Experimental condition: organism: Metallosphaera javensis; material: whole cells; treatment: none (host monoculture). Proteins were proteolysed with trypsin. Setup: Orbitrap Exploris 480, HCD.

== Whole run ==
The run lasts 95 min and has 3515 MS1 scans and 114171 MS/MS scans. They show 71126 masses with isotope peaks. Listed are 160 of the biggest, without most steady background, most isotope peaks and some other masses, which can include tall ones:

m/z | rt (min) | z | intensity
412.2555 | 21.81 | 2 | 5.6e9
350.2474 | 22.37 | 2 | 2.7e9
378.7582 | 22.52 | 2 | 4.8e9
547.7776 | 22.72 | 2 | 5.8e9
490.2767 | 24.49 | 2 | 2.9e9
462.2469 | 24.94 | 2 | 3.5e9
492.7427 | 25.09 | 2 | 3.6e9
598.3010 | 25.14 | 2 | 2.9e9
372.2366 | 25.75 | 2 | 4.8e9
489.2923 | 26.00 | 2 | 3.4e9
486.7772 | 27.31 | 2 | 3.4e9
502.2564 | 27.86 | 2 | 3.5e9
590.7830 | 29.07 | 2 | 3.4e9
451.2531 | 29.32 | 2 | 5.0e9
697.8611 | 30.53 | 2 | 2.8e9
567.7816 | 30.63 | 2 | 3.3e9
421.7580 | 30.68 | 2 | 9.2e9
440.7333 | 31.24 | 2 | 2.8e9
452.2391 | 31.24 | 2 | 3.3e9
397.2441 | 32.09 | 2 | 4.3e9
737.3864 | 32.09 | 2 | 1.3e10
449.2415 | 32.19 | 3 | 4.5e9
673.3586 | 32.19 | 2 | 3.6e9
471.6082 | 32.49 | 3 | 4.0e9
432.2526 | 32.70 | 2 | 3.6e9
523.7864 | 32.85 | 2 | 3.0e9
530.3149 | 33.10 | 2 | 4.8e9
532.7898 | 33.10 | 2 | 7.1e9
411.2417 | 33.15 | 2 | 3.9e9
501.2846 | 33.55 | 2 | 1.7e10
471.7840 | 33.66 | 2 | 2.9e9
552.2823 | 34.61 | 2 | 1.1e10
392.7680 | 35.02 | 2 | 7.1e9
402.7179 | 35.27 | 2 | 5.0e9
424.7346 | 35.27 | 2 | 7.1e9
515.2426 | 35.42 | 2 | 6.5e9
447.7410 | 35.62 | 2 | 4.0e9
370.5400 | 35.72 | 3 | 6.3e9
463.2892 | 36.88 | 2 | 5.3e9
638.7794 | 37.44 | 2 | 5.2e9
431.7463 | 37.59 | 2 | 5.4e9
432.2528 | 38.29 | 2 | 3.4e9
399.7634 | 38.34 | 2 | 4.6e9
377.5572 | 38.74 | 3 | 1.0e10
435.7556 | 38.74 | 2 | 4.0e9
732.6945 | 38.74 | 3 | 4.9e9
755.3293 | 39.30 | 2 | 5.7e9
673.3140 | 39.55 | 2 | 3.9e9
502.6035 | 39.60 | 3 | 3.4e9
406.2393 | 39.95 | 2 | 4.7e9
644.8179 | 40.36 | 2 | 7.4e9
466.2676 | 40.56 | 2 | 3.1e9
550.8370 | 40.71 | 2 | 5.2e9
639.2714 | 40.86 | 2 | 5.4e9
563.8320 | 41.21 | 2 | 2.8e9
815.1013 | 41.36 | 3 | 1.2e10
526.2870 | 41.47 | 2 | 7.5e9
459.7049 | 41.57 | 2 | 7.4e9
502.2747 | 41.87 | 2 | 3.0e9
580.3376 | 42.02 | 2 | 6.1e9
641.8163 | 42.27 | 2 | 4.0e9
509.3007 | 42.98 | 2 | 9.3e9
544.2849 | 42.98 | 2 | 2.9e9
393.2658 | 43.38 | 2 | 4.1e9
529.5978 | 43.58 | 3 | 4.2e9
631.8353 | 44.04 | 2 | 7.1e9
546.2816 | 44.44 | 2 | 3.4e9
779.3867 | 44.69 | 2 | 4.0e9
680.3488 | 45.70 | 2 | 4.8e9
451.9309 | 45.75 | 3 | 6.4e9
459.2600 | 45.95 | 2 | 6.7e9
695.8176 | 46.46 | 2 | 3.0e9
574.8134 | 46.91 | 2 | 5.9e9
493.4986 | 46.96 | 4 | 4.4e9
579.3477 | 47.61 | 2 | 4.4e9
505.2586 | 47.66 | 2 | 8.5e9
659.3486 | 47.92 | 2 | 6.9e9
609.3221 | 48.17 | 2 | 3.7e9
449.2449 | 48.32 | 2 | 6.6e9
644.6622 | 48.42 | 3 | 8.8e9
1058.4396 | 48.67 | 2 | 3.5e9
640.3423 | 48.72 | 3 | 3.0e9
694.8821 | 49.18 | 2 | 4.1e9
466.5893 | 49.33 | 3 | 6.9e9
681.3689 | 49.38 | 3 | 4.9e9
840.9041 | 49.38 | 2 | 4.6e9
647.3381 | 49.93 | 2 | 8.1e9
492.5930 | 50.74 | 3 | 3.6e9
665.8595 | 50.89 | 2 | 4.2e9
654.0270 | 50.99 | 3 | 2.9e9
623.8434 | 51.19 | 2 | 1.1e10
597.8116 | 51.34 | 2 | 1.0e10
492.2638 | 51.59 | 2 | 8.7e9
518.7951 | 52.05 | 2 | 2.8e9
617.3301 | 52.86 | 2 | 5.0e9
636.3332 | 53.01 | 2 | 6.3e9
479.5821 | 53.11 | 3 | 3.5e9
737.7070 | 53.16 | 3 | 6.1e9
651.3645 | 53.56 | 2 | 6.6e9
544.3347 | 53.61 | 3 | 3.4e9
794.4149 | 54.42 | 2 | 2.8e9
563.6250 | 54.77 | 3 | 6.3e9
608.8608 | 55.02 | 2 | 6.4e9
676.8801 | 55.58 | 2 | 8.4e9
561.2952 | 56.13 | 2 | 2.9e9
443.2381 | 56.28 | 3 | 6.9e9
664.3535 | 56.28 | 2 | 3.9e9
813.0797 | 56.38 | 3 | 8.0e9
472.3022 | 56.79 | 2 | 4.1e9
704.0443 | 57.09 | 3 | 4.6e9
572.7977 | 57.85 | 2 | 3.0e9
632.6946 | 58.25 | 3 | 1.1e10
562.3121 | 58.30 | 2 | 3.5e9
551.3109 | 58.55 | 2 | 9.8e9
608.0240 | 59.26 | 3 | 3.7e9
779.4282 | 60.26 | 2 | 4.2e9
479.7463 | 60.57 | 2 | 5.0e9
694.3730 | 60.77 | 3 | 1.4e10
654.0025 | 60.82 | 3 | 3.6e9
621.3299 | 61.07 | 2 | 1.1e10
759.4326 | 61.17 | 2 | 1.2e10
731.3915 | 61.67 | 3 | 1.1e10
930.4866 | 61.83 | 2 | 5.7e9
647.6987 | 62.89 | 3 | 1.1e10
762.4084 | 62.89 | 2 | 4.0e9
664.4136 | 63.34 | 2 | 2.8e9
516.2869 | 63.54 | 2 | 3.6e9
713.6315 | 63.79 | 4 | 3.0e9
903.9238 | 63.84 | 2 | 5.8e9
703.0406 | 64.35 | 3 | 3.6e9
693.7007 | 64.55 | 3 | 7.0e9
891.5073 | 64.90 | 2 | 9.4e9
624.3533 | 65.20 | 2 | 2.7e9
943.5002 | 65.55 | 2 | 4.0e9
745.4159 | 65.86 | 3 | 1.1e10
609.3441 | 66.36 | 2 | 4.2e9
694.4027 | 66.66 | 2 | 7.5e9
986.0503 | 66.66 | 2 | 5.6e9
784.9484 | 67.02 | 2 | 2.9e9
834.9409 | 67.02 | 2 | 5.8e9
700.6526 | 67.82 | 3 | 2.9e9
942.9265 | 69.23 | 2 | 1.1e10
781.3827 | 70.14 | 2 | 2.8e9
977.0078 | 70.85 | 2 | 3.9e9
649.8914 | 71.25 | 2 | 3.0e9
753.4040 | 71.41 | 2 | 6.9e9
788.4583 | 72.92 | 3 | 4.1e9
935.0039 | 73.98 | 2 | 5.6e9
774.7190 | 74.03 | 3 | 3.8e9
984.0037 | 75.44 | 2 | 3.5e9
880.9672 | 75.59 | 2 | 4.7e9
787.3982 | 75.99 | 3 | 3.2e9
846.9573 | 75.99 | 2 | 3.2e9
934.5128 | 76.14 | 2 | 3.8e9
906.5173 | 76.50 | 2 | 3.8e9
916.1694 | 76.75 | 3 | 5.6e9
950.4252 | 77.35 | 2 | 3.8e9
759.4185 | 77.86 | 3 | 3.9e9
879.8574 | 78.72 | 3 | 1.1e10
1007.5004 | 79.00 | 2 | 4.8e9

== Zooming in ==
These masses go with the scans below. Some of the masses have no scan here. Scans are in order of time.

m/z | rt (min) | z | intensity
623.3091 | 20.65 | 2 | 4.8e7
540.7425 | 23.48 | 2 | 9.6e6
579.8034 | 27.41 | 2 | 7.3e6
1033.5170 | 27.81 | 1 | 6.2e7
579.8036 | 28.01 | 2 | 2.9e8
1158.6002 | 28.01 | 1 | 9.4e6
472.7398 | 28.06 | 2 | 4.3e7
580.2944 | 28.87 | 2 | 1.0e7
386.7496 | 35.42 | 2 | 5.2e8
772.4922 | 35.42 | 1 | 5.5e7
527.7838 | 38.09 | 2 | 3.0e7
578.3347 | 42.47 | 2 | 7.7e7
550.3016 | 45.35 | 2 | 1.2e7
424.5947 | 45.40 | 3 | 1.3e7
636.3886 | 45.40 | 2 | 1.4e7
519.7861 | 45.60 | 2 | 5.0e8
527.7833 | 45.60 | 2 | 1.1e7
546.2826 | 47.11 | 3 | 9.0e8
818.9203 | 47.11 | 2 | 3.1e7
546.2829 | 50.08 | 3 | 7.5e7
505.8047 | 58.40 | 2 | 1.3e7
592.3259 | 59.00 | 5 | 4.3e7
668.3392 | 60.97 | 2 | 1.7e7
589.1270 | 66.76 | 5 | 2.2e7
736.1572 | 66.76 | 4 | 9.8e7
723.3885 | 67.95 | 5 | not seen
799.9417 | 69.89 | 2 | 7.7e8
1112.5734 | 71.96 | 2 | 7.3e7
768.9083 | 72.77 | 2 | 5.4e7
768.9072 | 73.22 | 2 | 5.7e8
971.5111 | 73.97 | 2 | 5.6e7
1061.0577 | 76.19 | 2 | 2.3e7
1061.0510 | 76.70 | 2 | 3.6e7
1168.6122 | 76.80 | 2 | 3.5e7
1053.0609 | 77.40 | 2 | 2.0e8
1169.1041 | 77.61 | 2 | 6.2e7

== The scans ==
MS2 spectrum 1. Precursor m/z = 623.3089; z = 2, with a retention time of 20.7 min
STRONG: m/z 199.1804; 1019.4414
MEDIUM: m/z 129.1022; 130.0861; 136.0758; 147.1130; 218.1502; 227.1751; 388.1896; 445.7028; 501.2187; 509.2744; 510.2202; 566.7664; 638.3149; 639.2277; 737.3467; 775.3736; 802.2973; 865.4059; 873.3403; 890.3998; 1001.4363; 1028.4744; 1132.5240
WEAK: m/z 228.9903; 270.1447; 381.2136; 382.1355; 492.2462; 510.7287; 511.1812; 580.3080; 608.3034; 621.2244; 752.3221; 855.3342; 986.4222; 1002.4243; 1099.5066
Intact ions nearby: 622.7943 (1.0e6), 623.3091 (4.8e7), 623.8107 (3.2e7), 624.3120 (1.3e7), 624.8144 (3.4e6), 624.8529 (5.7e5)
Peptide matches: unknown

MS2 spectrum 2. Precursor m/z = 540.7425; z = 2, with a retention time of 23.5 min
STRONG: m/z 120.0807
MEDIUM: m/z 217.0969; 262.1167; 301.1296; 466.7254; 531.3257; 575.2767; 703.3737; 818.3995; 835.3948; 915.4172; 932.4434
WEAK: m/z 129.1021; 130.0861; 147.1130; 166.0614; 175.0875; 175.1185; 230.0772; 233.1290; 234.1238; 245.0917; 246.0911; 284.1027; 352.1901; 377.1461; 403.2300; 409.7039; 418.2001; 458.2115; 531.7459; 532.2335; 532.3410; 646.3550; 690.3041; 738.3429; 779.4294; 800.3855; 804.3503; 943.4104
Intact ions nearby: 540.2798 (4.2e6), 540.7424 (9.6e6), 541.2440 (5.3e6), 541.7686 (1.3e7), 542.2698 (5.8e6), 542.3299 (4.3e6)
Peptide matches:
  MNPYAEQ(deam)AR 0.70
Ion assignments: {"y1": 175.1185, "b2": 246.0911, "y7++": 418.2001, "prec-NH3++": 532.2335, "y5": 575.2767, "y6": 738.3429, "y7": 835.3948}

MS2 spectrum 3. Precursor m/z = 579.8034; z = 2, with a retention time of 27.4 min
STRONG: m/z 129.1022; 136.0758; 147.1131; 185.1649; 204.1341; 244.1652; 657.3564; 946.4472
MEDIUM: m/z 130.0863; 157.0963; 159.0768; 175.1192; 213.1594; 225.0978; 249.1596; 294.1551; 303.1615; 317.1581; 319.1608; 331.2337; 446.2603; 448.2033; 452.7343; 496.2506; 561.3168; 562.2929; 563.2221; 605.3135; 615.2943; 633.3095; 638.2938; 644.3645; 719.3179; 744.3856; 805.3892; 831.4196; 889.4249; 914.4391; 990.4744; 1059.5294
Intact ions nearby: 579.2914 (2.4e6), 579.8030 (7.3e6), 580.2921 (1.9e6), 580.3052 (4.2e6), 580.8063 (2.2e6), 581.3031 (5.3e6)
Peptide matches:
  VLDSSPNDAIK 0.99
Ion assignments: {"y1-H2O": 129.1022, "y1-NH3": 130.0863, "y1": 147.1131, "a2": 185.1649, "b2": 213.1594, "y3": 331.2337, "y4": 446.2603, "y6": 657.3564, "y7": 744.3856, "y8": 831.4196, "y9": 946.4472, "y10": 1059.5294}

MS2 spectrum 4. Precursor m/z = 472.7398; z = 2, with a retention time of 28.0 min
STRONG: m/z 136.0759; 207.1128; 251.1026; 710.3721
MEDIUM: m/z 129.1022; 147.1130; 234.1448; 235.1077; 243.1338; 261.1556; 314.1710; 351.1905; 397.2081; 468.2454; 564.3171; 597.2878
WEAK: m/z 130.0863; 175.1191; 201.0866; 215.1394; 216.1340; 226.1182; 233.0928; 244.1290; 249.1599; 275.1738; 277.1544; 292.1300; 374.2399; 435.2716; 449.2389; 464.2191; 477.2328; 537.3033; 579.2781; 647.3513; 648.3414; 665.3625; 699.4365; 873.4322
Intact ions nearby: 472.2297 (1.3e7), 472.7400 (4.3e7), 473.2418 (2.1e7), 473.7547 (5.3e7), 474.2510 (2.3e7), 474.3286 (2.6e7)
Peptide matches:
  AYLEAYSK 0.99
Ion assignments: {"y1-H2O": 129.1022, "y1-NH3": 130.0863, "imm. Y": 136.0759, "y1": 147.1130, "EA internal": 201.0866, "a2": 207.1128, "LE-CO internal": 215.1394, "y2-H2O": 216.1340, "YS-H2O internal": 233.0928, "y2": 234.1448, "b2": 235.1077, "LE internal": 243.1338, "YL-CO internal": 249.1599, "YS internal": 251.1026, "YL internal": 277.1544, "LEA internal": 314.1710, "y3": 397.2081, "a4": 449.2389, "y4": 468.2454, "b4": 477.2328, "y5-H2O": 579.2781, "y5": 597.2878, "y6": 710.3721, "y7": 873.4322}

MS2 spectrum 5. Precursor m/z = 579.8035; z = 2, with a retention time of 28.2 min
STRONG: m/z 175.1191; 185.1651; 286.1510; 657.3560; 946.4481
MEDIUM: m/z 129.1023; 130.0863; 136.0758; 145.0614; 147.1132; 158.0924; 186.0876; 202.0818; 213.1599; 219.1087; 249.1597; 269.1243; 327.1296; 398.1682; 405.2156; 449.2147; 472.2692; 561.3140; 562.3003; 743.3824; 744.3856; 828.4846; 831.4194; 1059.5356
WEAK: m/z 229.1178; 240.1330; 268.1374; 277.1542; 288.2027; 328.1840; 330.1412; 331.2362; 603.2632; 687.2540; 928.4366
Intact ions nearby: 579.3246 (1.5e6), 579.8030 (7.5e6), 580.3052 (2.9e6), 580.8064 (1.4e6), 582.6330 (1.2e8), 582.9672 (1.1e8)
The same precursor as scan 3. Shared peaks include scan 3's b2, y1, y3, y6, y7, y8, y9 and y10.
Peptide matches:
  VLDSSPNDAIK 0.99
Ion assignments: {"y1-H2O": 129.1023, "y1-NH3": 130.0863, "y1": 147.1132, "a2": 185.1651, "b2": 213.1599, "LD internal": 229.1178, "PND internal": 327.1296, "b3": 328.1840, "y3": 331.2362, "PNDA internal": 398.1682, "y6": 657.3560, "y7": 744.3856, "y8": 831.4194, "y9-H2O": 928.4366, "y9": 946.4481, "y10": 1059.5356}

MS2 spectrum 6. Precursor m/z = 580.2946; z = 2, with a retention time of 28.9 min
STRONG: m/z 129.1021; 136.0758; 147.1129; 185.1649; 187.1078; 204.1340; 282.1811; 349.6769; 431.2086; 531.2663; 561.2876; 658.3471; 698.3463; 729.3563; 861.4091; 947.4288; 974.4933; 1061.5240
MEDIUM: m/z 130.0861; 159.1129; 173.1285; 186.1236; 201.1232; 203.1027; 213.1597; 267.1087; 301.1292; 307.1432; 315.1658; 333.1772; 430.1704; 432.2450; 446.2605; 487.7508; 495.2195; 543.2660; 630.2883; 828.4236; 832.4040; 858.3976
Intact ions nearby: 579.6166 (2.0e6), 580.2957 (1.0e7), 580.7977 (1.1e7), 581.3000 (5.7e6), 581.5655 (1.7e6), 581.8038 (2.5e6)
Relative to scan 5, this peptide measures about 0.98 Da heavier. The peaks in common include that scan's b2 and y1. Moved by the same mass: scan 5's y8 to 832.4040, y9 to 947.4288.
Peptide matches:
  VLDSSPN(deam)DAIK 0.98
Ion assignments: {"y1-H2O": 129.1021, "y1-NH3": 130.0861, "y1": 147.1129, "a2": 185.1649, "b2": 213.1597, "y4": 446.2605, "y5": 561.2876, "y8": 832.4040, "y9": 947.4288}

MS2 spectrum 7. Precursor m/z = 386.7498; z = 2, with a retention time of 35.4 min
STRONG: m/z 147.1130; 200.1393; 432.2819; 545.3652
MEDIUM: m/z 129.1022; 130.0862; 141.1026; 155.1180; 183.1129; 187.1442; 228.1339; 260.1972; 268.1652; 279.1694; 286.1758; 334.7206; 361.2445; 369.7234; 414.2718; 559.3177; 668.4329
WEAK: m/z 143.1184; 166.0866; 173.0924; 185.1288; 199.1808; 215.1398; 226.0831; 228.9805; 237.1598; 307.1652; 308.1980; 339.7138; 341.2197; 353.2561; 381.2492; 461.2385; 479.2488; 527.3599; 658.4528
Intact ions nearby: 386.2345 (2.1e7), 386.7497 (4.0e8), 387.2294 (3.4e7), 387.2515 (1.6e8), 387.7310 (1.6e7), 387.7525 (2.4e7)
Peptide matches:
  NLLATIK 0.98
Ion assignments: {"y1-H2O": 129.1022, "y1-NH3": 130.0862, "y1": 147.1130, "AT internal": 173.0924, "LA internal": 185.1288, "TI-CO internal": 187.1442, "a2": 200.1393, "TI internal": 215.1398, "b2": 228.1339, "y2": 260.1972, "LAT-H2O internal": 268.1652, "LAT internal": 286.1758, "b3": 341.2197, "y3": 361.2445, "y4-H2O": 414.2718, "y4": 432.2819, "y5-H2O": 527.3599, "y5": 545.3652, "y6": 658.4528}

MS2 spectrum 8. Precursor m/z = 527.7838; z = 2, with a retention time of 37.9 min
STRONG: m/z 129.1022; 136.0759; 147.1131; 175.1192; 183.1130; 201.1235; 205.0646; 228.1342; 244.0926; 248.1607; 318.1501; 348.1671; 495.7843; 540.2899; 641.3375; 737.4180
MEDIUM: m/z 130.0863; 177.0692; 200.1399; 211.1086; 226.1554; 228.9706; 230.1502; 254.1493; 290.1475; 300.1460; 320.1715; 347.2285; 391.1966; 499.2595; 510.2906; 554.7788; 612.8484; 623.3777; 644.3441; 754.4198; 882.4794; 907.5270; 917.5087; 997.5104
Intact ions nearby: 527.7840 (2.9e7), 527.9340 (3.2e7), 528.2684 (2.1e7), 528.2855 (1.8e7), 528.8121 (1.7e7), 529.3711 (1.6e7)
Peptide matches:
  M(ox)GINLYVTK 0.99
Ion assignments: {"y1-H2O": 129.1022, "y1-NH3": 130.0863, "imm. Y": 136.0759, "y1": 147.1131, "a2": 177.0692, "b2": 205.0646, "y2-H2O": 230.1502, "y2": 248.1607, "b3-CH4SO": 254.1493, "b3": 318.1501, "y3": 347.2285, "NLY internal": 391.1966, "prec-CH4SO++": 495.7843, "y4": 510.2906, "y5": 623.3777, "b6-CH4SO": 644.3441, "y6": 737.4180, "y8": 907.5270}
Probable co-eluting peptide: LNEVEDQITHIDR (3+), giving y1 175.1192, b2 228.1342, y2 290.1475, y4 540.2899, y5 641.3375, y6 754.4198, y7 882.4794, y8 997.5104

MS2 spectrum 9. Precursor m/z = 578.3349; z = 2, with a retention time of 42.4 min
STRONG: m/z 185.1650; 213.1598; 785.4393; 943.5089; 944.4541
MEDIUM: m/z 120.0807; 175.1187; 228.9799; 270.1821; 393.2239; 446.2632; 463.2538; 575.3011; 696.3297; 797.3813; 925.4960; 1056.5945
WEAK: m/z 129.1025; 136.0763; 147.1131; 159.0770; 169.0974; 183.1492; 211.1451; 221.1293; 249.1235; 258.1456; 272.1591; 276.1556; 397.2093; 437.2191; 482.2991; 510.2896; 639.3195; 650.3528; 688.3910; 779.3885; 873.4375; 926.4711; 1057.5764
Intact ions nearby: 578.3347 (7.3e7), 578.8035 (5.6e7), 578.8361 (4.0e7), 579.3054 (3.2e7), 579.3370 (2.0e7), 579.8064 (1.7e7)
Peptide matches:
  VLGTPIEGIEK 0.99
Ion assignments: {"y1-H2O": 129.1025, "y1": 147.1131, "GT internal": 159.0770, "PI-CO internal": 183.1492, "a2": 185.1650, "PI internal": 211.1451, "b2": 213.1598, "y2-H2O": 258.1456, "b3": 270.1821, "LGT internal": 272.1591, "y2": 276.1556, "y7++": 393.2239, "PIEG internal": 397.2093, "y4": 446.2632, "y9-H2O++": 463.2538, "PIEGI internal": 510.2896, "y5": 575.3011, "y6": 688.3910, "y7": 785.4393, "y9-H2O": 925.4960, "y9": 943.5089, "y10": 1056.5945}

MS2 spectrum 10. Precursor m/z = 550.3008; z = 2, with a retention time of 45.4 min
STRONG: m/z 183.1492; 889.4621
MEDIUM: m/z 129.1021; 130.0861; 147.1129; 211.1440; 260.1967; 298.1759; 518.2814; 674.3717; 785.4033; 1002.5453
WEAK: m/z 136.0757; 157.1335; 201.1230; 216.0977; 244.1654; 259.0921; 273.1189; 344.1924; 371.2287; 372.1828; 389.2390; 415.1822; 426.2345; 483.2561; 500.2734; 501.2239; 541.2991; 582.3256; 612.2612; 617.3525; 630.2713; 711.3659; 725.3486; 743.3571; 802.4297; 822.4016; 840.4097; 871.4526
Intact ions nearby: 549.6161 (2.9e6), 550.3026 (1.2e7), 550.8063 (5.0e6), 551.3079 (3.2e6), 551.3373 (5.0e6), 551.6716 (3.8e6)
Peptide matches:
  PLSQGVEEIK 0.99
Ion assignments: {"y1-H2O": 129.1021, "y1-NH3": 130.0861, "y1": 147.1129, "a2": 183.1492, "LS internal": 201.1230, "b2": 211.1440, "SQ internal": 216.0977, "EE internal": 259.0921, "y2": 260.1967, "SQG internal": 273.1189, "b3": 298.1759, "y3-H2O": 371.2287, "y3": 389.2390, "GVEE internal": 415.1822, "b4": 426.2345, "b5": 483.2561, "y4-H2O": 500.2734, "y4": 518.2814, "prec-H2O++": 541.2991, "b6": 582.3256, "y5": 617.3525, "y6": 674.3717, "b7": 711.3659, "y7-NH3": 785.4033, "y7": 802.4297, "b8-H2O": 822.4016, "b8": 840.4097, "y8-H2O": 871.4526, "y8": 889.4621, "y9": 1002.5453}

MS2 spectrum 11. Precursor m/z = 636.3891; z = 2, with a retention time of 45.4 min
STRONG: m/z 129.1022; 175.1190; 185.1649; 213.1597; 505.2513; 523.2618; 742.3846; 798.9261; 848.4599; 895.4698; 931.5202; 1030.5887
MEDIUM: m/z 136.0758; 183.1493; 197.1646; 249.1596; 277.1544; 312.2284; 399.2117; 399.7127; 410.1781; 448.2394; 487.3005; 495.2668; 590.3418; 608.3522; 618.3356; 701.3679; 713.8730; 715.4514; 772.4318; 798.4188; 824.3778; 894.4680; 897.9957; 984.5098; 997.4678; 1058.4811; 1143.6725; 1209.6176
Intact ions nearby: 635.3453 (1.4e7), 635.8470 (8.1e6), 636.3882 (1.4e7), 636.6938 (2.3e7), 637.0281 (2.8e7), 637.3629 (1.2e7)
Peptide matches:
  KIVSEILNSIR 0.99
Ion assignments: {"y1": 175.1190, "y6": 715.4514, "y8": 931.5202, "y9": 1030.5887, "y10": 1143.6725}
Probable co-eluting peptide: IVVIGATNRPDAVDQALR (3+), giving b2 213.1597, b3 312.2284, y4 487.3005, y7 772.4318, y9 984.5098

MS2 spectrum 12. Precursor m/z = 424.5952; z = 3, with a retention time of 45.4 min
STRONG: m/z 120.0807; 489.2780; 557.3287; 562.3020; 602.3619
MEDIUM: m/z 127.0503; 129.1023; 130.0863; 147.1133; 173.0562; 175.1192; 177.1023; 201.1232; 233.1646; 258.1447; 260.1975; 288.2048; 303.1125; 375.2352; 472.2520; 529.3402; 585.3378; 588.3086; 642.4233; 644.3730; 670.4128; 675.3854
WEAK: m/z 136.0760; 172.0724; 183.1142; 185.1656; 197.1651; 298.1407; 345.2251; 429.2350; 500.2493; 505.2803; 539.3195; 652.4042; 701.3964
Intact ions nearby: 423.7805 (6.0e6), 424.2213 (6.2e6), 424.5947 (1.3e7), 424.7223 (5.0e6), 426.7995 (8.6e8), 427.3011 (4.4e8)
Peptide matches:
  KIVSEILNSIR 0.99
Ion assignments: {"y1": 175.1192, "SI-H2O internal": 183.1142, "SI internal": 201.1232, "y2": 288.2048, "y3": 375.2352, "IVSE internal": 429.2350, "y4-NH3": 472.2520, "y4": 489.2780, "b5-H2O": 539.3195, "b5": 557.3287, "y5-NH3": 585.3378, "y5": 602.3619, "a6": 642.4233, "b6-H2O": 652.4042, "b6": 670.4128}

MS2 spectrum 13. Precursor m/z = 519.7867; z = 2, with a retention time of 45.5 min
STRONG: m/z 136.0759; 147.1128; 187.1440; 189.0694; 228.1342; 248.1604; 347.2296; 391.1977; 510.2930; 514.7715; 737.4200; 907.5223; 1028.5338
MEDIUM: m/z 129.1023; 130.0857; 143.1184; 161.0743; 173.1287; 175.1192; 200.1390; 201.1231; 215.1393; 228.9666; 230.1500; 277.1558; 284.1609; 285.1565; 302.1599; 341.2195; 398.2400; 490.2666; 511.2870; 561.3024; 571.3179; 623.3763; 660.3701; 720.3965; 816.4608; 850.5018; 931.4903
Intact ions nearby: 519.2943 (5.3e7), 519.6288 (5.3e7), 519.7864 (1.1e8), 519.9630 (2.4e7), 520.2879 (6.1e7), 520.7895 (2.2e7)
Compared with scan 8, the neutral mass is about 15.99 Da lighter. Recurring here: scan 8's y1, y2, y3, y4, y5, y6 and y8. Moved by the same mass: that scan's b2 to 189.0694.
Peptide matches:
  MGINLYVTK 0.99
Ion assignments: {"y1-H2O": 129.1023, "y1-NH3": 130.0857, "imm. Y": 136.0759, "y1": 147.1128, "a2": 161.0743, "VT-CO internal": 173.1287, "b2": 189.0694, "IN-CO internal": 200.1390, "VT internal": 201.1231, "IN internal": 228.1342, "y2-H2O": 230.1500, "y2": 248.1604, "LY internal": 277.1558, "GIN internal": 285.1565, "INL internal": 341.2195, "y3": 347.2296, "NLY internal": 391.1977, "GINL internal": 398.2400, "NLYV internal": 490.2666, "y4": 510.2930, "y5": 623.3763, "y6-NH3": 720.3965, "y6": 737.4200, "y7": 850.5018, "y8": 907.5223}

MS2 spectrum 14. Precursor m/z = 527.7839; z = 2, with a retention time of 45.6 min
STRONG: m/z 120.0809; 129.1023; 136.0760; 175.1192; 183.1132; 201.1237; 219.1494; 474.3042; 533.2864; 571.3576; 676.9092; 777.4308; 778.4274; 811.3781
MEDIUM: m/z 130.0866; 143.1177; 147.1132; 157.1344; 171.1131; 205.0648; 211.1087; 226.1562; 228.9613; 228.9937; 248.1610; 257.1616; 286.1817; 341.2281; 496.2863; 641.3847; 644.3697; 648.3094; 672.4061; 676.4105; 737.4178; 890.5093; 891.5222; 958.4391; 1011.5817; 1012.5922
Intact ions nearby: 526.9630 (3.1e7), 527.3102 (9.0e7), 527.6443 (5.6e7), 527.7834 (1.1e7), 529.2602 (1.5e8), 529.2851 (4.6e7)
Same precursor as scan 8, but 8 min later. The peaks in common include scan 8's b2, y1, y2 and y6.
Peptide matches:
  M(ox)GINLYVTK 0.90
Ion assignments: {"y1-H2O": 129.1023, "y1-NH3": 130.0866, "imm. Y": 136.0760, "y1": 147.1132, "b2": 205.0648, "y2": 248.1610, "y6": 737.4178, "y8-NH3": 890.5093}
Probable co-eluting peptide: EVALRPEITPSIVR (3+), giving y1 175.1192, y4 474.3042, y5 571.3576, y6 672.4061, y9 1011.5817

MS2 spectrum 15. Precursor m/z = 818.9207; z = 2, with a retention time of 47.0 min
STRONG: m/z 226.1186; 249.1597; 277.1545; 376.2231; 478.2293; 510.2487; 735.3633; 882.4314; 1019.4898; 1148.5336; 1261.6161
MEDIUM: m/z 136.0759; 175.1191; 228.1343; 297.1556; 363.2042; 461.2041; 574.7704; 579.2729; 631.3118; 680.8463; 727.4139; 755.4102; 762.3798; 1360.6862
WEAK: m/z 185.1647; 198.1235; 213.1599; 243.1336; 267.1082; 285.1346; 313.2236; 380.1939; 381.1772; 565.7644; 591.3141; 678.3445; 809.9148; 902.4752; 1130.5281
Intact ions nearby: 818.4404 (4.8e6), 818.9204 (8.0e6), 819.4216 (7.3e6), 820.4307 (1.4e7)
Peptide matches:
  LYVLEHFGVSESTR 0.99
Ion assignments: {"imm. Y": 136.0759, "y1": 175.1191, "VL-CO internal": 185.1647, "VL internal": 213.1599, "LE internal": 243.1336, "a2": 249.1597, "EH internal": 267.1082, "b2": 277.1545, "HF internal": 285.1346, "b3": 376.2231, "LEH internal": 380.1939, "y9++": 510.2487, "y10-H2O++": 565.7644, "y10++": 574.7704, "y5": 579.2729, "y11++": 631.3118, "y6": 678.3445, "y12++": 680.8463, "a6": 727.4139, "y7": 735.3633, "b6": 755.4102, "y13++": 762.3798, "prec-H2O++": 809.9148, "y8": 882.4314, "b7": 902.4752, "y9": 1019.4898, "y10-H2O": 1130.5281, "y10": 1148.5336, "y11": 1261.6161, "y12": 1360.6862}

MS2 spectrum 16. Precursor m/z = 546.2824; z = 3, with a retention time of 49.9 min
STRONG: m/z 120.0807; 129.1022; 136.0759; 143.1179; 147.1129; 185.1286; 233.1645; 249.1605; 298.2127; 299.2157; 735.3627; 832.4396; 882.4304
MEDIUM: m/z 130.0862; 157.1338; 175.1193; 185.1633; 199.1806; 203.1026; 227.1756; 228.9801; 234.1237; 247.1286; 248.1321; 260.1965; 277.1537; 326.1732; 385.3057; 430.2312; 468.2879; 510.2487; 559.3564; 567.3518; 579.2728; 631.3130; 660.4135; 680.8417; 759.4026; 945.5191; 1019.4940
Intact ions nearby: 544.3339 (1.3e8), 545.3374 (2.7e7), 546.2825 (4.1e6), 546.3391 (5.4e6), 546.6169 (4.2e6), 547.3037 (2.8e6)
Same neutral mass as scan 15, in a different charge state, but 3 min later. Shared peaks include scan 15's y1, y5, y7, y8, y9, y9++, y11++ and y12++.
Peptide matches:
  LYVLEHFGVSESTR 0.99
Ion assignments: {"imm. F": 120.0807, "imm. Y": 136.0759, "y1": 175.1193, "a2": 249.1605, "b2": 277.1537, "y9++": 510.2487, "y5": 579.2728, "y11++": 631.3130, "y12++": 680.8417, "y7": 735.3627, "y8": 882.4304, "y9": 1019.4940}

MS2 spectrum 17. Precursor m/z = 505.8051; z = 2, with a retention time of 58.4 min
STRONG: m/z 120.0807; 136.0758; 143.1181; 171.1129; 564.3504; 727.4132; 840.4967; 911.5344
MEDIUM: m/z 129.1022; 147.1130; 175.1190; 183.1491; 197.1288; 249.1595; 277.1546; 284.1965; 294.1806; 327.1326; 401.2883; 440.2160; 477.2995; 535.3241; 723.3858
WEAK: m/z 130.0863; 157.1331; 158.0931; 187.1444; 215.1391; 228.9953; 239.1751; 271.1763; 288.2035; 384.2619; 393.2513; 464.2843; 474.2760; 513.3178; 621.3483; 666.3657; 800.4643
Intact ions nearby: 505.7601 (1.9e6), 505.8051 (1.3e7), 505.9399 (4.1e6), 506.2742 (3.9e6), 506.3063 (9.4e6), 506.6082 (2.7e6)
Peptide matches:
  VALYYLLR 0.99
Ion assignments: {"imm. Y": 136.0758, "a2": 143.1181, "y1-NH3": 158.0931, "b2": 171.1129, "y1": 175.1190, "LY-CO internal": 249.1595, "y2-NH3": 271.1763, "LY internal": 277.1546, "b3": 284.1965, "y2": 288.2035, "YY internal": 327.1326, "y3-NH3": 384.2619, "y3": 401.2883, "LYY internal": 440.2160, "y4": 564.3504, "y5": 727.4132, "y6": 840.4967, "y7": 911.5344}

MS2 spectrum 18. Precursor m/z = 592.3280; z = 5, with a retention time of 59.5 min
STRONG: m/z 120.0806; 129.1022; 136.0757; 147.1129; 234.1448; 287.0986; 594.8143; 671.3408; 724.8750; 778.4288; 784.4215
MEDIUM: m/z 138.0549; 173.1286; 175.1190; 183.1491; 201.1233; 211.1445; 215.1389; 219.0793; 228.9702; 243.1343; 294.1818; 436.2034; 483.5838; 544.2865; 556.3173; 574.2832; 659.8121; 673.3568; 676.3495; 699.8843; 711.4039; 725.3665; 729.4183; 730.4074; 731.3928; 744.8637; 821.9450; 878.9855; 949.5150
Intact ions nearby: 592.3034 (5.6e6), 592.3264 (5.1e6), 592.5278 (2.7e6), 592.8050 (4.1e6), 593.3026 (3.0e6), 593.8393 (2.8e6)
Peptide matches:
  GKEVTLTIAM(ox)AAISPLIEDKNHYISVK 0.60
Ion assignments: {"y1-H2O": 129.1022, "imm. Y": 136.0757, "y1": 147.1129, "y4-NH3++": 215.1389, "y11++": 673.3568, "b7-H2O": 711.4039, "b7": 729.4183, "y13++": 778.4288, "y14++": 821.9450, "y17++": 949.5150}

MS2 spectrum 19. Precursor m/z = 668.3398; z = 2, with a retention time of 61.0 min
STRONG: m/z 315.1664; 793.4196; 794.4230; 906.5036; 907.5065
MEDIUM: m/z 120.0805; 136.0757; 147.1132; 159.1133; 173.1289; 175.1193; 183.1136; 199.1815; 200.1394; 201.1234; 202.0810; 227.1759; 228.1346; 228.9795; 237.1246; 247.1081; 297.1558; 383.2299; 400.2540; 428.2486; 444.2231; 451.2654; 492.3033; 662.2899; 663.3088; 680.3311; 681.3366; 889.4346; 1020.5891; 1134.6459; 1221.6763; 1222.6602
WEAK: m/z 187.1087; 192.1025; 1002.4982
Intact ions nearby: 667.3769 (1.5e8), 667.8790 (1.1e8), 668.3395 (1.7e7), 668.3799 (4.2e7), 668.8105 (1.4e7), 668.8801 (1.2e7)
Peptide matches:
  SVFLNLSMPGDR 0.90
Ion assignments: {"imm. F": 120.0805, "a2": 159.1133, "y1": 175.1193, "b2": 187.1087, "y4": 444.2231, "y6": 662.2899, "y8": 889.4346, "y9": 1002.4982}
Probable co-eluting peptide: LSNLIINDYLR (2+), giving b2 201.1234, b3 315.1664, b4 428.2486, y3 451.2654, y6 793.4196, y7 906.5036

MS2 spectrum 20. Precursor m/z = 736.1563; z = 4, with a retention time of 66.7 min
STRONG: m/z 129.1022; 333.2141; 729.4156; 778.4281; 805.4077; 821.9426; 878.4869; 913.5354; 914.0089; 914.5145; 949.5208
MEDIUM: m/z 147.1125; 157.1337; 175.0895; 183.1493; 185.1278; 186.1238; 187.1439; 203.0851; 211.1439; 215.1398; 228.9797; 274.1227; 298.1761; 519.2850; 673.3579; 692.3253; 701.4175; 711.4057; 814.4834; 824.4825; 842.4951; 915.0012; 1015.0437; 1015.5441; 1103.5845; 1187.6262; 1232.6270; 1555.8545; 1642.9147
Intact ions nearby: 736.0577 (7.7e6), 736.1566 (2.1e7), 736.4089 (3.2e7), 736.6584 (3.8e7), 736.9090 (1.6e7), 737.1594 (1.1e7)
Peptide matches:
  GKEVTLTIAMAAISPLIEDKNHYISVK 0.99
Ion assignments: {"y1-H2O": 129.1022, "y1": 147.1125, "IA-CO internal": 157.1337, "AM-CO internal": 175.0895, "PL-CO internal": 183.1493, "IA internal": 185.1278, "b2": 186.1238, "AM internal": 203.0851, "PL internal": 211.1439, "y4-NH3++": 215.1398, "AMA internal": 274.1227, "ISP internal": 298.1761, "y3": 333.2141, "y13+++": 519.2850, "y11++": 673.3579, "b7-H2O": 711.4057, "b7": 729.4156, "y13++": 778.4281, "y14++": 821.9426, "b8-H2O": 824.4825, "b8": 842.4951, "y15++": 878.4869, "b9": 913.5354, "y16++": 914.0089, "y16++ M+1": 914.5145, "y17++": 949.5208, "y18++": 1015.0437, "y18++ M+1": 1015.5441, "y9": 1103.5845, "y10": 1232.6270, "y13": 1555.8545}
Probable co-eluting peptide: KGDEYVIITDGSNLEGVLGVK (3+), giving b6 692.3253, y7 701.4175, b7 805.4077, y12 1187.6262

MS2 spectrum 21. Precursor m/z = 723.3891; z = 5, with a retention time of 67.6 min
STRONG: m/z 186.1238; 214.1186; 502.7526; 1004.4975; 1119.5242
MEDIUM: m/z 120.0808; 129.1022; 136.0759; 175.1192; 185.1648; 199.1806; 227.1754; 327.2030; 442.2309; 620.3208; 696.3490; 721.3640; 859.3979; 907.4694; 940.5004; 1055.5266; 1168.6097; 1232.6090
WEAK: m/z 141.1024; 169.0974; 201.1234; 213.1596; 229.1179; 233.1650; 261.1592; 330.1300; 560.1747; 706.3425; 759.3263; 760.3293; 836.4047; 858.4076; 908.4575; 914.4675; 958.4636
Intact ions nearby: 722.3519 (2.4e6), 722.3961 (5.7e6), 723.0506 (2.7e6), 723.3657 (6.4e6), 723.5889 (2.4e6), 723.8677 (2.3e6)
Peptide matches:
  LFDKLVTPSLVQPTFVTDYPIETTPLC(cam)KPHR 0.60
Ion assignments: {"imm. F": 120.0808, "imm. Y": 136.0759, "y1": 175.1192, "a2": 233.1650, "b2": 261.1592, "y15++": 914.4675}

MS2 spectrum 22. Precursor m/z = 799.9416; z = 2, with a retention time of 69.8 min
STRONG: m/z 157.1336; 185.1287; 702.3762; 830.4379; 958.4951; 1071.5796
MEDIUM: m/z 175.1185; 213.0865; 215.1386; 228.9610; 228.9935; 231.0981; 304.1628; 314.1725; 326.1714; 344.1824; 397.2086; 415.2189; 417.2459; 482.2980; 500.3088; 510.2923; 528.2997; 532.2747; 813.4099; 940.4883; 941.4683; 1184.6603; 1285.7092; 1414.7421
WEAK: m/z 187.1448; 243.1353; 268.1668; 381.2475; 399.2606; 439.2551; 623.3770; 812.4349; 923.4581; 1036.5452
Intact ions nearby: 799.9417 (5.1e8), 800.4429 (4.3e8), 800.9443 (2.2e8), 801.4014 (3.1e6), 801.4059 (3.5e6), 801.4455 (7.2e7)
Peptide matches: no reliable match

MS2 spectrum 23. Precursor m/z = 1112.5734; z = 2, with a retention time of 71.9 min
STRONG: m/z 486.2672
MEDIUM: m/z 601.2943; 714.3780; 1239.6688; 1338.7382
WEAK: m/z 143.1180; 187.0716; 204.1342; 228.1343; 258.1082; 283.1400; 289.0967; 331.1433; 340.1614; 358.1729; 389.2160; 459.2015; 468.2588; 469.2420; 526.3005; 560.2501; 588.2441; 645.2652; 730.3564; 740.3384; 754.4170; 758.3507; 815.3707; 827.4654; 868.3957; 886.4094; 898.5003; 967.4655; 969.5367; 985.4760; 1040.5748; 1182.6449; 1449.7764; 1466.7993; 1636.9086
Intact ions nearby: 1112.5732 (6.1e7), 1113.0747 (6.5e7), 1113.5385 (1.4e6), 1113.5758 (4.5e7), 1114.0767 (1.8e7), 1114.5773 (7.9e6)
Peptide matches:
  GIGEAC(cam)GLQVGAAAAAILDPGQGK 0.99
Ion assignments: {"a2": 143.1180, "GE internal": 187.0716, "y2": 204.1342, "b3": 228.1343, "GEA internal": 258.1082, "PGQ internal": 283.1400, "AC(cam)G internal": 289.0967, "C(cam)GL internal": 331.1433, "PGQG internal": 340.1614, "y4": 389.2160, "C(cam)GLQ internal": 459.2015, "y5-NH3": 469.2420, "y5": 486.2672, "a6": 560.2501, "b6": 588.2441, "y6": 601.2943, "b7": 645.2652, "y7": 714.3780, "a8": 730.3564, "b8-H2O": 740.3384, "b8": 758.3507, "y8": 827.4654, "b9-H2O": 868.3957, "b9": 886.4094, "y9": 898.5003, "b10-H2O": 967.4655, "y10": 969.5367, "b10": 985.4760, "y11": 1040.5748, "y13": 1182.6449, "y14": 1239.6688, "y15": 1338.7382, "y16-NH3": 1449.7764, "y16": 1466.7993, "y18": 1636.9086}

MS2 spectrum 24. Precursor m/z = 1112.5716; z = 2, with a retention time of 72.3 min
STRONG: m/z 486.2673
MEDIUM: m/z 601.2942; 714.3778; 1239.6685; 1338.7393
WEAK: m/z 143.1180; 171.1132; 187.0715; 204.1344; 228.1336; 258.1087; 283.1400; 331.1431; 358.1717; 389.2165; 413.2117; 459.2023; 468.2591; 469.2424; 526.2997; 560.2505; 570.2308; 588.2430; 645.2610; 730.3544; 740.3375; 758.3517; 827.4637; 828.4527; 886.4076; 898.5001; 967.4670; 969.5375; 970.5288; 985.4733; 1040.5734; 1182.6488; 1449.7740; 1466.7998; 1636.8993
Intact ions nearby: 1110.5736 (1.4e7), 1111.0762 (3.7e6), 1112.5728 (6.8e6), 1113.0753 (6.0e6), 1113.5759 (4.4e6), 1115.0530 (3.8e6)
Same precursor as scan 23 and at about the same time. The peaks in common include that scan's y9, y10, y11, y13, y14, y15, y16 and y18.
Peptide matches:
  GIGEAC(cam)GLQVGAAAAAILDPGQGK 0.99
Ion assignments: {"a2": 143.1180, "b2": 171.1132, "GE internal": 187.0715, "y2": 204.1344, "b3": 228.1336, "GEA internal": 258.1087, "PGQ internal": 283.1400, "C(cam)GL internal": 331.1431, "y4": 389.2165, "C(cam)GLQ internal": 459.2023, "y5-NH3": 469.2424, "y5": 486.2673, "a6": 560.2505, "b6-H2O": 570.2308, "b6": 588.2430, "y6": 601.2942, "b7": 645.2610, "y7": 714.3778, "a8": 730.3544, "b8-H2O": 740.3375, "b8": 758.3517, "y8": 827.4637, "b9": 886.4076, "y9": 898.5001, "b10-H2O": 967.4670, "y10": 969.5375, "b10": 985.4733, "y11": 1040.5734, "y13": 1182.6488, "y14": 1239.6685, "y15": 1338.7393, "y16-NH3": 1449.7740, "y16": 1466.7998, "y18": 1636.8993}

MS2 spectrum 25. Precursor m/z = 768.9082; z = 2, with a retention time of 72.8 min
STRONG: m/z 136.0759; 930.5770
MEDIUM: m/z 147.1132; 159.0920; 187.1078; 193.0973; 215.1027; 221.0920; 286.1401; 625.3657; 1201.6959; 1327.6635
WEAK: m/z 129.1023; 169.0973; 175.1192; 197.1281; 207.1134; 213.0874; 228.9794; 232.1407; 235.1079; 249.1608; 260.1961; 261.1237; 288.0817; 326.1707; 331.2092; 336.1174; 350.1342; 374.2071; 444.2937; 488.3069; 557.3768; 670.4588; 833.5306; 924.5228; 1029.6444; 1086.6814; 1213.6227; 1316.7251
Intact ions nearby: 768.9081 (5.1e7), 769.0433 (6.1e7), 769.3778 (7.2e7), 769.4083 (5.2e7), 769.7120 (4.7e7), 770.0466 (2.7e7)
Peptide matches: unidentified

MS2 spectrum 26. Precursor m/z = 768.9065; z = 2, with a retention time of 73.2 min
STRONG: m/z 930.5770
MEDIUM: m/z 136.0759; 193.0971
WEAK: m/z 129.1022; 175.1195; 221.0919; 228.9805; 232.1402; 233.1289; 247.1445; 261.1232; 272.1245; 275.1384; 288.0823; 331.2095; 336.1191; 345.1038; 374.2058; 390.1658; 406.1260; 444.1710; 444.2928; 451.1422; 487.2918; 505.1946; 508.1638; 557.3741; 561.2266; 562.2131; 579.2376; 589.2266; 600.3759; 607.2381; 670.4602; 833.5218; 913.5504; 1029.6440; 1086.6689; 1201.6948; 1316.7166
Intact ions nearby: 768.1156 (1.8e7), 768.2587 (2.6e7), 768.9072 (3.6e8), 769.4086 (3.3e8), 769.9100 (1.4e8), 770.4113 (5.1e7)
Peptide matches: unidentified

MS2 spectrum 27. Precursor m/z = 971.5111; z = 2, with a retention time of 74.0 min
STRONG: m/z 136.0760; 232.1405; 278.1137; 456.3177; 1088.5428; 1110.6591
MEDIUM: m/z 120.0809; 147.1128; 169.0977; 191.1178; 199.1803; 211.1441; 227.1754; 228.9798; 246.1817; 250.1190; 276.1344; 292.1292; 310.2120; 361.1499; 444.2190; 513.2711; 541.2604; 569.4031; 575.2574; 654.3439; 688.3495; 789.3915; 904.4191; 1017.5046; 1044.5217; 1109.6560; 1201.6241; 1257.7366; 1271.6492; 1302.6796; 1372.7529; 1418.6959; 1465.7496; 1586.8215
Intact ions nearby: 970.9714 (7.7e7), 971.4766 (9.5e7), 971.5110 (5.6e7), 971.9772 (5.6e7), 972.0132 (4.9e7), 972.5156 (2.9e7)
Peptide matches:
  LLEPAFGGINLEDIESPK 0.90
Ion assignments: {"imm. F": 120.0809, "y1": 147.1128, "a2": 199.1803, "b2": 227.1754, "y6": 688.3495, "y9": 1044.5217, "y12": 1271.6492, "b14-NH3": 1465.7496}
Probable co-eluting peptide: FAGAEYTIALDTIMPDGR (2+), giving y2 232.1405, b3 276.1344, y4 444.2190, y5 575.2574, y7 789.3915, y8 904.4191, y9 1017.5046, y10 1088.5428, y11 1201.6241, y12 1302.6796

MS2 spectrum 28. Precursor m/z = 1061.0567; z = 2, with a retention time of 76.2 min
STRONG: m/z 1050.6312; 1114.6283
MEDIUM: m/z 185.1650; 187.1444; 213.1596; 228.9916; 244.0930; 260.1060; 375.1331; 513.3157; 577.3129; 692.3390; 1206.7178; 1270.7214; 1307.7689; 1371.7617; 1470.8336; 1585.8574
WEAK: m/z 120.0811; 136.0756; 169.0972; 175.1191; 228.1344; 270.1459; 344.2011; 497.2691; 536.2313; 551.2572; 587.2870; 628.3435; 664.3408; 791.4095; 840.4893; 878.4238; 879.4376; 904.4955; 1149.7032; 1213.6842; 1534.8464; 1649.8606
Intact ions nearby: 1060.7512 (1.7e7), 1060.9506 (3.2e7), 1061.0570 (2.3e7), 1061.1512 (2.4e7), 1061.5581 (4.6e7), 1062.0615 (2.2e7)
Peptide matches:
  VIMQDYTGVPLLVDLAAM(ox)R 0.99
Ion assignments: {"imm. Y": 136.0756, "y1": 175.1191, "a2": 185.1650, "b2": 213.1596, "QD internal": 244.0930, "MQ internal": 260.1060, "b3": 344.2011, "MQD internal": 375.1331, "y5-CH4SO": 513.3157, "y5": 577.3129, "b5": 587.2870, "y6-CH4SO": 628.3435, "y6": 692.3390, "y7": 791.4095, "y8-CH4SO": 840.4893, "y8": 904.4955, "y10-CH4SO": 1050.6312, "y10": 1114.6283, "y11-CH4SO": 1149.7032, "y12-CH4SO": 1206.7178, "y12": 1270.7214, "y13-CH4SO": 1307.7689, "y13": 1371.7617, "y14-CH4SO": 1470.8336, "y14": 1534.8464, "y15-CH4SO": 1585.8574, "y15": 1649.8606}

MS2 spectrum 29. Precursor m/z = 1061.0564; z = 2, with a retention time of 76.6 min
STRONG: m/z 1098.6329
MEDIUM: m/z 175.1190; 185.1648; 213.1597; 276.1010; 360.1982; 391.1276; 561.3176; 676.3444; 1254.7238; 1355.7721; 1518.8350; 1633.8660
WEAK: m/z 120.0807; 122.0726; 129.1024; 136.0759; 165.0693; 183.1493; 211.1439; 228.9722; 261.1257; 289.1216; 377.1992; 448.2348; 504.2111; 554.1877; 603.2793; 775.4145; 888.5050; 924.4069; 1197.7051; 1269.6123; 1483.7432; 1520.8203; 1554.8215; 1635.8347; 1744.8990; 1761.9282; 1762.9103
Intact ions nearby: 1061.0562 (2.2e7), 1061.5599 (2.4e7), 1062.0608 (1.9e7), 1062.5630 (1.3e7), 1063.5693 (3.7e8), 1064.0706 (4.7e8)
Peptide matches:
  VIM(ox)QDYTGVPLLVDLAAMR 0.99
Ion assignments: {"imm. Y": 136.0759, "y1": 175.1190, "PL-CO internal": 183.1493, "a2": 185.1648, "PL internal": 211.1439, "b2": 213.1597, "IM(ox) internal": 261.1257, "M(ox)Q internal": 276.1010, "b3": 360.1982, "y3": 377.1992, "M(ox)QD internal": 391.1276, "y4": 448.2348, "IM(ox)QD internal": 504.2111, "M(ox)QDY internal": 554.1877, "y5": 561.3176, "b5": 603.2793, "y6": 676.3444, "y7": 775.4145, "y8": 888.5050, "b8": 924.4069, "y10": 1098.6329, "y11": 1197.7051, "y12": 1254.7238, "y13": 1355.7721, "y14": 1518.8350, "y15": 1633.8660, "b16": 1744.8990, "y16": 1761.9282}

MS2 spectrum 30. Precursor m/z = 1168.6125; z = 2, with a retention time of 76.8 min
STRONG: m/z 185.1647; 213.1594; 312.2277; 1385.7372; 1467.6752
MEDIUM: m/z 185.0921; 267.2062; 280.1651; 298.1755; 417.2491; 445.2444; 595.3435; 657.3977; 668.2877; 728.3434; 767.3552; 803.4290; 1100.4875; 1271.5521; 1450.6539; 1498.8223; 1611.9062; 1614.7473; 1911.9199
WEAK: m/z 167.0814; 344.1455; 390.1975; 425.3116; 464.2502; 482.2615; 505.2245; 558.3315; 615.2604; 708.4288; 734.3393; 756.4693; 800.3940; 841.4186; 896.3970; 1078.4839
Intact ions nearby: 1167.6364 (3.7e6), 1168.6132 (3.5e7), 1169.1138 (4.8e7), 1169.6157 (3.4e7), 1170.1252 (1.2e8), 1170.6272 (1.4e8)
Peptide matches:
  LVVLPSLFPVGNGFEVYDNEK 0.99
Ion assignments: {"PS-H2O internal": 167.0814, "PS internal": 185.0921, "a2": 185.1647, "b2": 213.1594, "LPS-H2O internal": 280.1651, "LPS internal": 298.1755, "b3": 312.2277, "y3": 390.1975, "b4": 425.3116, "PSLF internal": 445.2444, "y4": 505.2245, "y5": 668.2877, "y13++": 734.3393, "y6": 767.3552, "y7": 896.3970, "y9": 1100.4875, "y11": 1271.5521, "y13-NH3": 1450.6539, "y13": 1467.6752, "y14": 1614.7473, "y17": 1911.9199}

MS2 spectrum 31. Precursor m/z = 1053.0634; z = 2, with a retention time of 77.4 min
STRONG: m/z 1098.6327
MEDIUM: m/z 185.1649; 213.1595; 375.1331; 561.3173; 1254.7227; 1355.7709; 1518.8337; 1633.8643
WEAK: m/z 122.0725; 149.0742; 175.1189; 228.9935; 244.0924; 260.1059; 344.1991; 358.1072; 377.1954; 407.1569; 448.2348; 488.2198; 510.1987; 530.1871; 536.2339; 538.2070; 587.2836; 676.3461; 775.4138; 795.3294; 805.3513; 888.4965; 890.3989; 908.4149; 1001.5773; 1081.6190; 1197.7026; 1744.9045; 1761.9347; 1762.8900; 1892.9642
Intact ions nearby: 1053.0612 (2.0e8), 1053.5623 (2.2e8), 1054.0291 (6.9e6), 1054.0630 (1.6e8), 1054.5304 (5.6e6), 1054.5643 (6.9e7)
Against scan 29, the neutral mass is about 15.99 Da lighter. The peaks in common include scan 29's y8, y10, y11, y12, y13, y14, y15 and y16. Moved by the same mass: scan 29's b5 to 587.2836, b8 to 908.4149.
Peptide matches:
  VIMQDYTGVPLLVDLAAMR 0.99
Ion assignments: {"y1": 175.1189, "a2": 185.1649, "b2": 213.1595, "QD internal": 244.0924, "MQ internal": 260.1059, "b3": 344.1991, "MQD internal": 375.1331, "y3": 377.1954, "QDY internal": 407.1569, "y4": 448.2348, "IMQD internal": 488.2198, "y5": 561.3173, "b5": 587.2836, "y6": 676.3461, "y7": 775.4138, "y8": 888.4965, "b8-H2O": 890.3989, "b8": 908.4149, "y9": 1001.5773, "y10-NH3": 1081.6190, "y10": 1098.6327, "y11": 1197.7026, "y12": 1254.7227, "y13": 1355.7709, "y14": 1518.8337, "y15": 1633.8643, "y16-NH3": 1744.9045, "y16": 1761.9347, "y17": 1892.9642}

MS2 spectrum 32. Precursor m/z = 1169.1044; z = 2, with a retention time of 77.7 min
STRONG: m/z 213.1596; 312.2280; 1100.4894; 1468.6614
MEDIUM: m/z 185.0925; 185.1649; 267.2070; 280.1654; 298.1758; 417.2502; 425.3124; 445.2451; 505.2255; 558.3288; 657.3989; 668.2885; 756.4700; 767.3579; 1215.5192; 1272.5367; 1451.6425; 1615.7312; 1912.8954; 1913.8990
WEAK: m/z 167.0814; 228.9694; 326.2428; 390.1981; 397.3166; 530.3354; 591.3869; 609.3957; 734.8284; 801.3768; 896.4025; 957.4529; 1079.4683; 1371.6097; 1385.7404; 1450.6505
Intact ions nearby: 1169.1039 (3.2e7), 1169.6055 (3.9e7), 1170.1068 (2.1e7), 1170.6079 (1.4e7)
Relative to scan 30, the neutral mass is about 0.98 Da heavier. The peaks in common include scan 30's b3, b4, y3, y4, y5, y6, y7 and y9. Moved by the same mass, divided by the ion's charge: scan 30's y11 to 1272.5367, y13 to 1468.6614, y13++ to 734.8284, y14 to 1615.7312, y17 to 1912.8954.
Peptide matches:
  LVVLPSLFPVGN(deam)GFEVYDNEK 0.99
Ion assignments: {"PS-H2O internal": 167.0814, "PS internal": 185.0925, "a2": 185.1649, "b2": 213.1596, "LPS-H2O internal": 280.1654, "LPS internal": 298.1758, "b3": 312.2280, "y3": 390.1981, "a4": 397.3166, "b4": 425.3124, "PSLF internal": 445.2451, "y4": 505.2255, "b6-H2O": 591.3869, "b6": 609.3957, "y5": 668.2885, "y13++": 734.8284, "y6": 767.3579, "y7": 896.4025, "y9": 1100.4894, "y10": 1215.5192, "y11": 1272.5367, "y12": 1371.6097, "y13-H2O": 1450.6505, "y13-NH3": 1451.6425, "y13": 1468.6614, "y14": 1615.7312, "y17": 1912.8954, "y17 M+1": 1913.8990}

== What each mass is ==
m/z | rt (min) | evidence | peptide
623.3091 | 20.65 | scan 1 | unknown
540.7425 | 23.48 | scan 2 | MNPYAEQ(deam)AR (uncertain)
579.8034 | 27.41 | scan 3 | VLDSSPNDAIK
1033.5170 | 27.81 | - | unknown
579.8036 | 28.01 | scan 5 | VLDSSPNDAIK
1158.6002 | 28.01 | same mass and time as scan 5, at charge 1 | VLDSSPNDAIK
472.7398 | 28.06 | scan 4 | AYLEAYSK
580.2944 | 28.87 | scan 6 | VLDSSPN(deam)DAIK
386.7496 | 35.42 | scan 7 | NLLATIK
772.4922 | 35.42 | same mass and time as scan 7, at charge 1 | NLLATIK
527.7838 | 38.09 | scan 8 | M(ox)GINLYVTK
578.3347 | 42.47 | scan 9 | VLGTPIEGIEK
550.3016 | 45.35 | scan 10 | PLSQGVEEIK
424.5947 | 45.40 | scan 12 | KIVSEILNSIR
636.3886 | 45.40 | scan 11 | KIVSEILNSIR
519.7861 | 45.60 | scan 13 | MGINLYVTK
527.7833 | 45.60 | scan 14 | M(ox)GINLYVTK
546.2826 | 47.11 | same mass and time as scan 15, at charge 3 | LYVLEHFGVSESTR
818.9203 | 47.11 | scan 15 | LYVLEHFGVSESTR
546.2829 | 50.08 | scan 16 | LYVLEHFGVSESTR
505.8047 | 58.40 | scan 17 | VALYYLLR
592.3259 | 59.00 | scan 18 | GKEVTLTIAM(ox)AAISPLIEDKNHYISVK (uncertain)
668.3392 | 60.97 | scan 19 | SVFLNLSMPGDR
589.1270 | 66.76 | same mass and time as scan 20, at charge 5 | GKEVTLTIAMAAISPLIEDKNHYISVK
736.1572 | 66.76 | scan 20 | GKEVTLTIAMAAISPLIEDKNHYISVK
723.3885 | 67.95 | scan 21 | LFDKLVTPSLVQPTFVTDYPIETTPLC(cam)KPHR (uncertain)
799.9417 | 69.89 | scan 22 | unknown
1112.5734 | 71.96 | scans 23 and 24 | GIGEAC(cam)GLQVGAAAAAILDPGQGK
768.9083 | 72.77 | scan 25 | unknown
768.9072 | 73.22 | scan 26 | unknown
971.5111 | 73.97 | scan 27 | LLEPAFGGINLEDIESPK
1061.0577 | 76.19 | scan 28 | VIMQDYTGVPLLVDLAAM(ox)R
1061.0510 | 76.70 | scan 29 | VIM(ox)QDYTGVPLLVDLAAMR
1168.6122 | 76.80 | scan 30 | LVVLPSLFPVGNGFEVYDNEK
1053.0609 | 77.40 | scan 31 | VIMQDYTGVPLLVDLAAMR
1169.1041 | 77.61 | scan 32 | LVVLPSLFPVGN(deam)GFEVYDNEK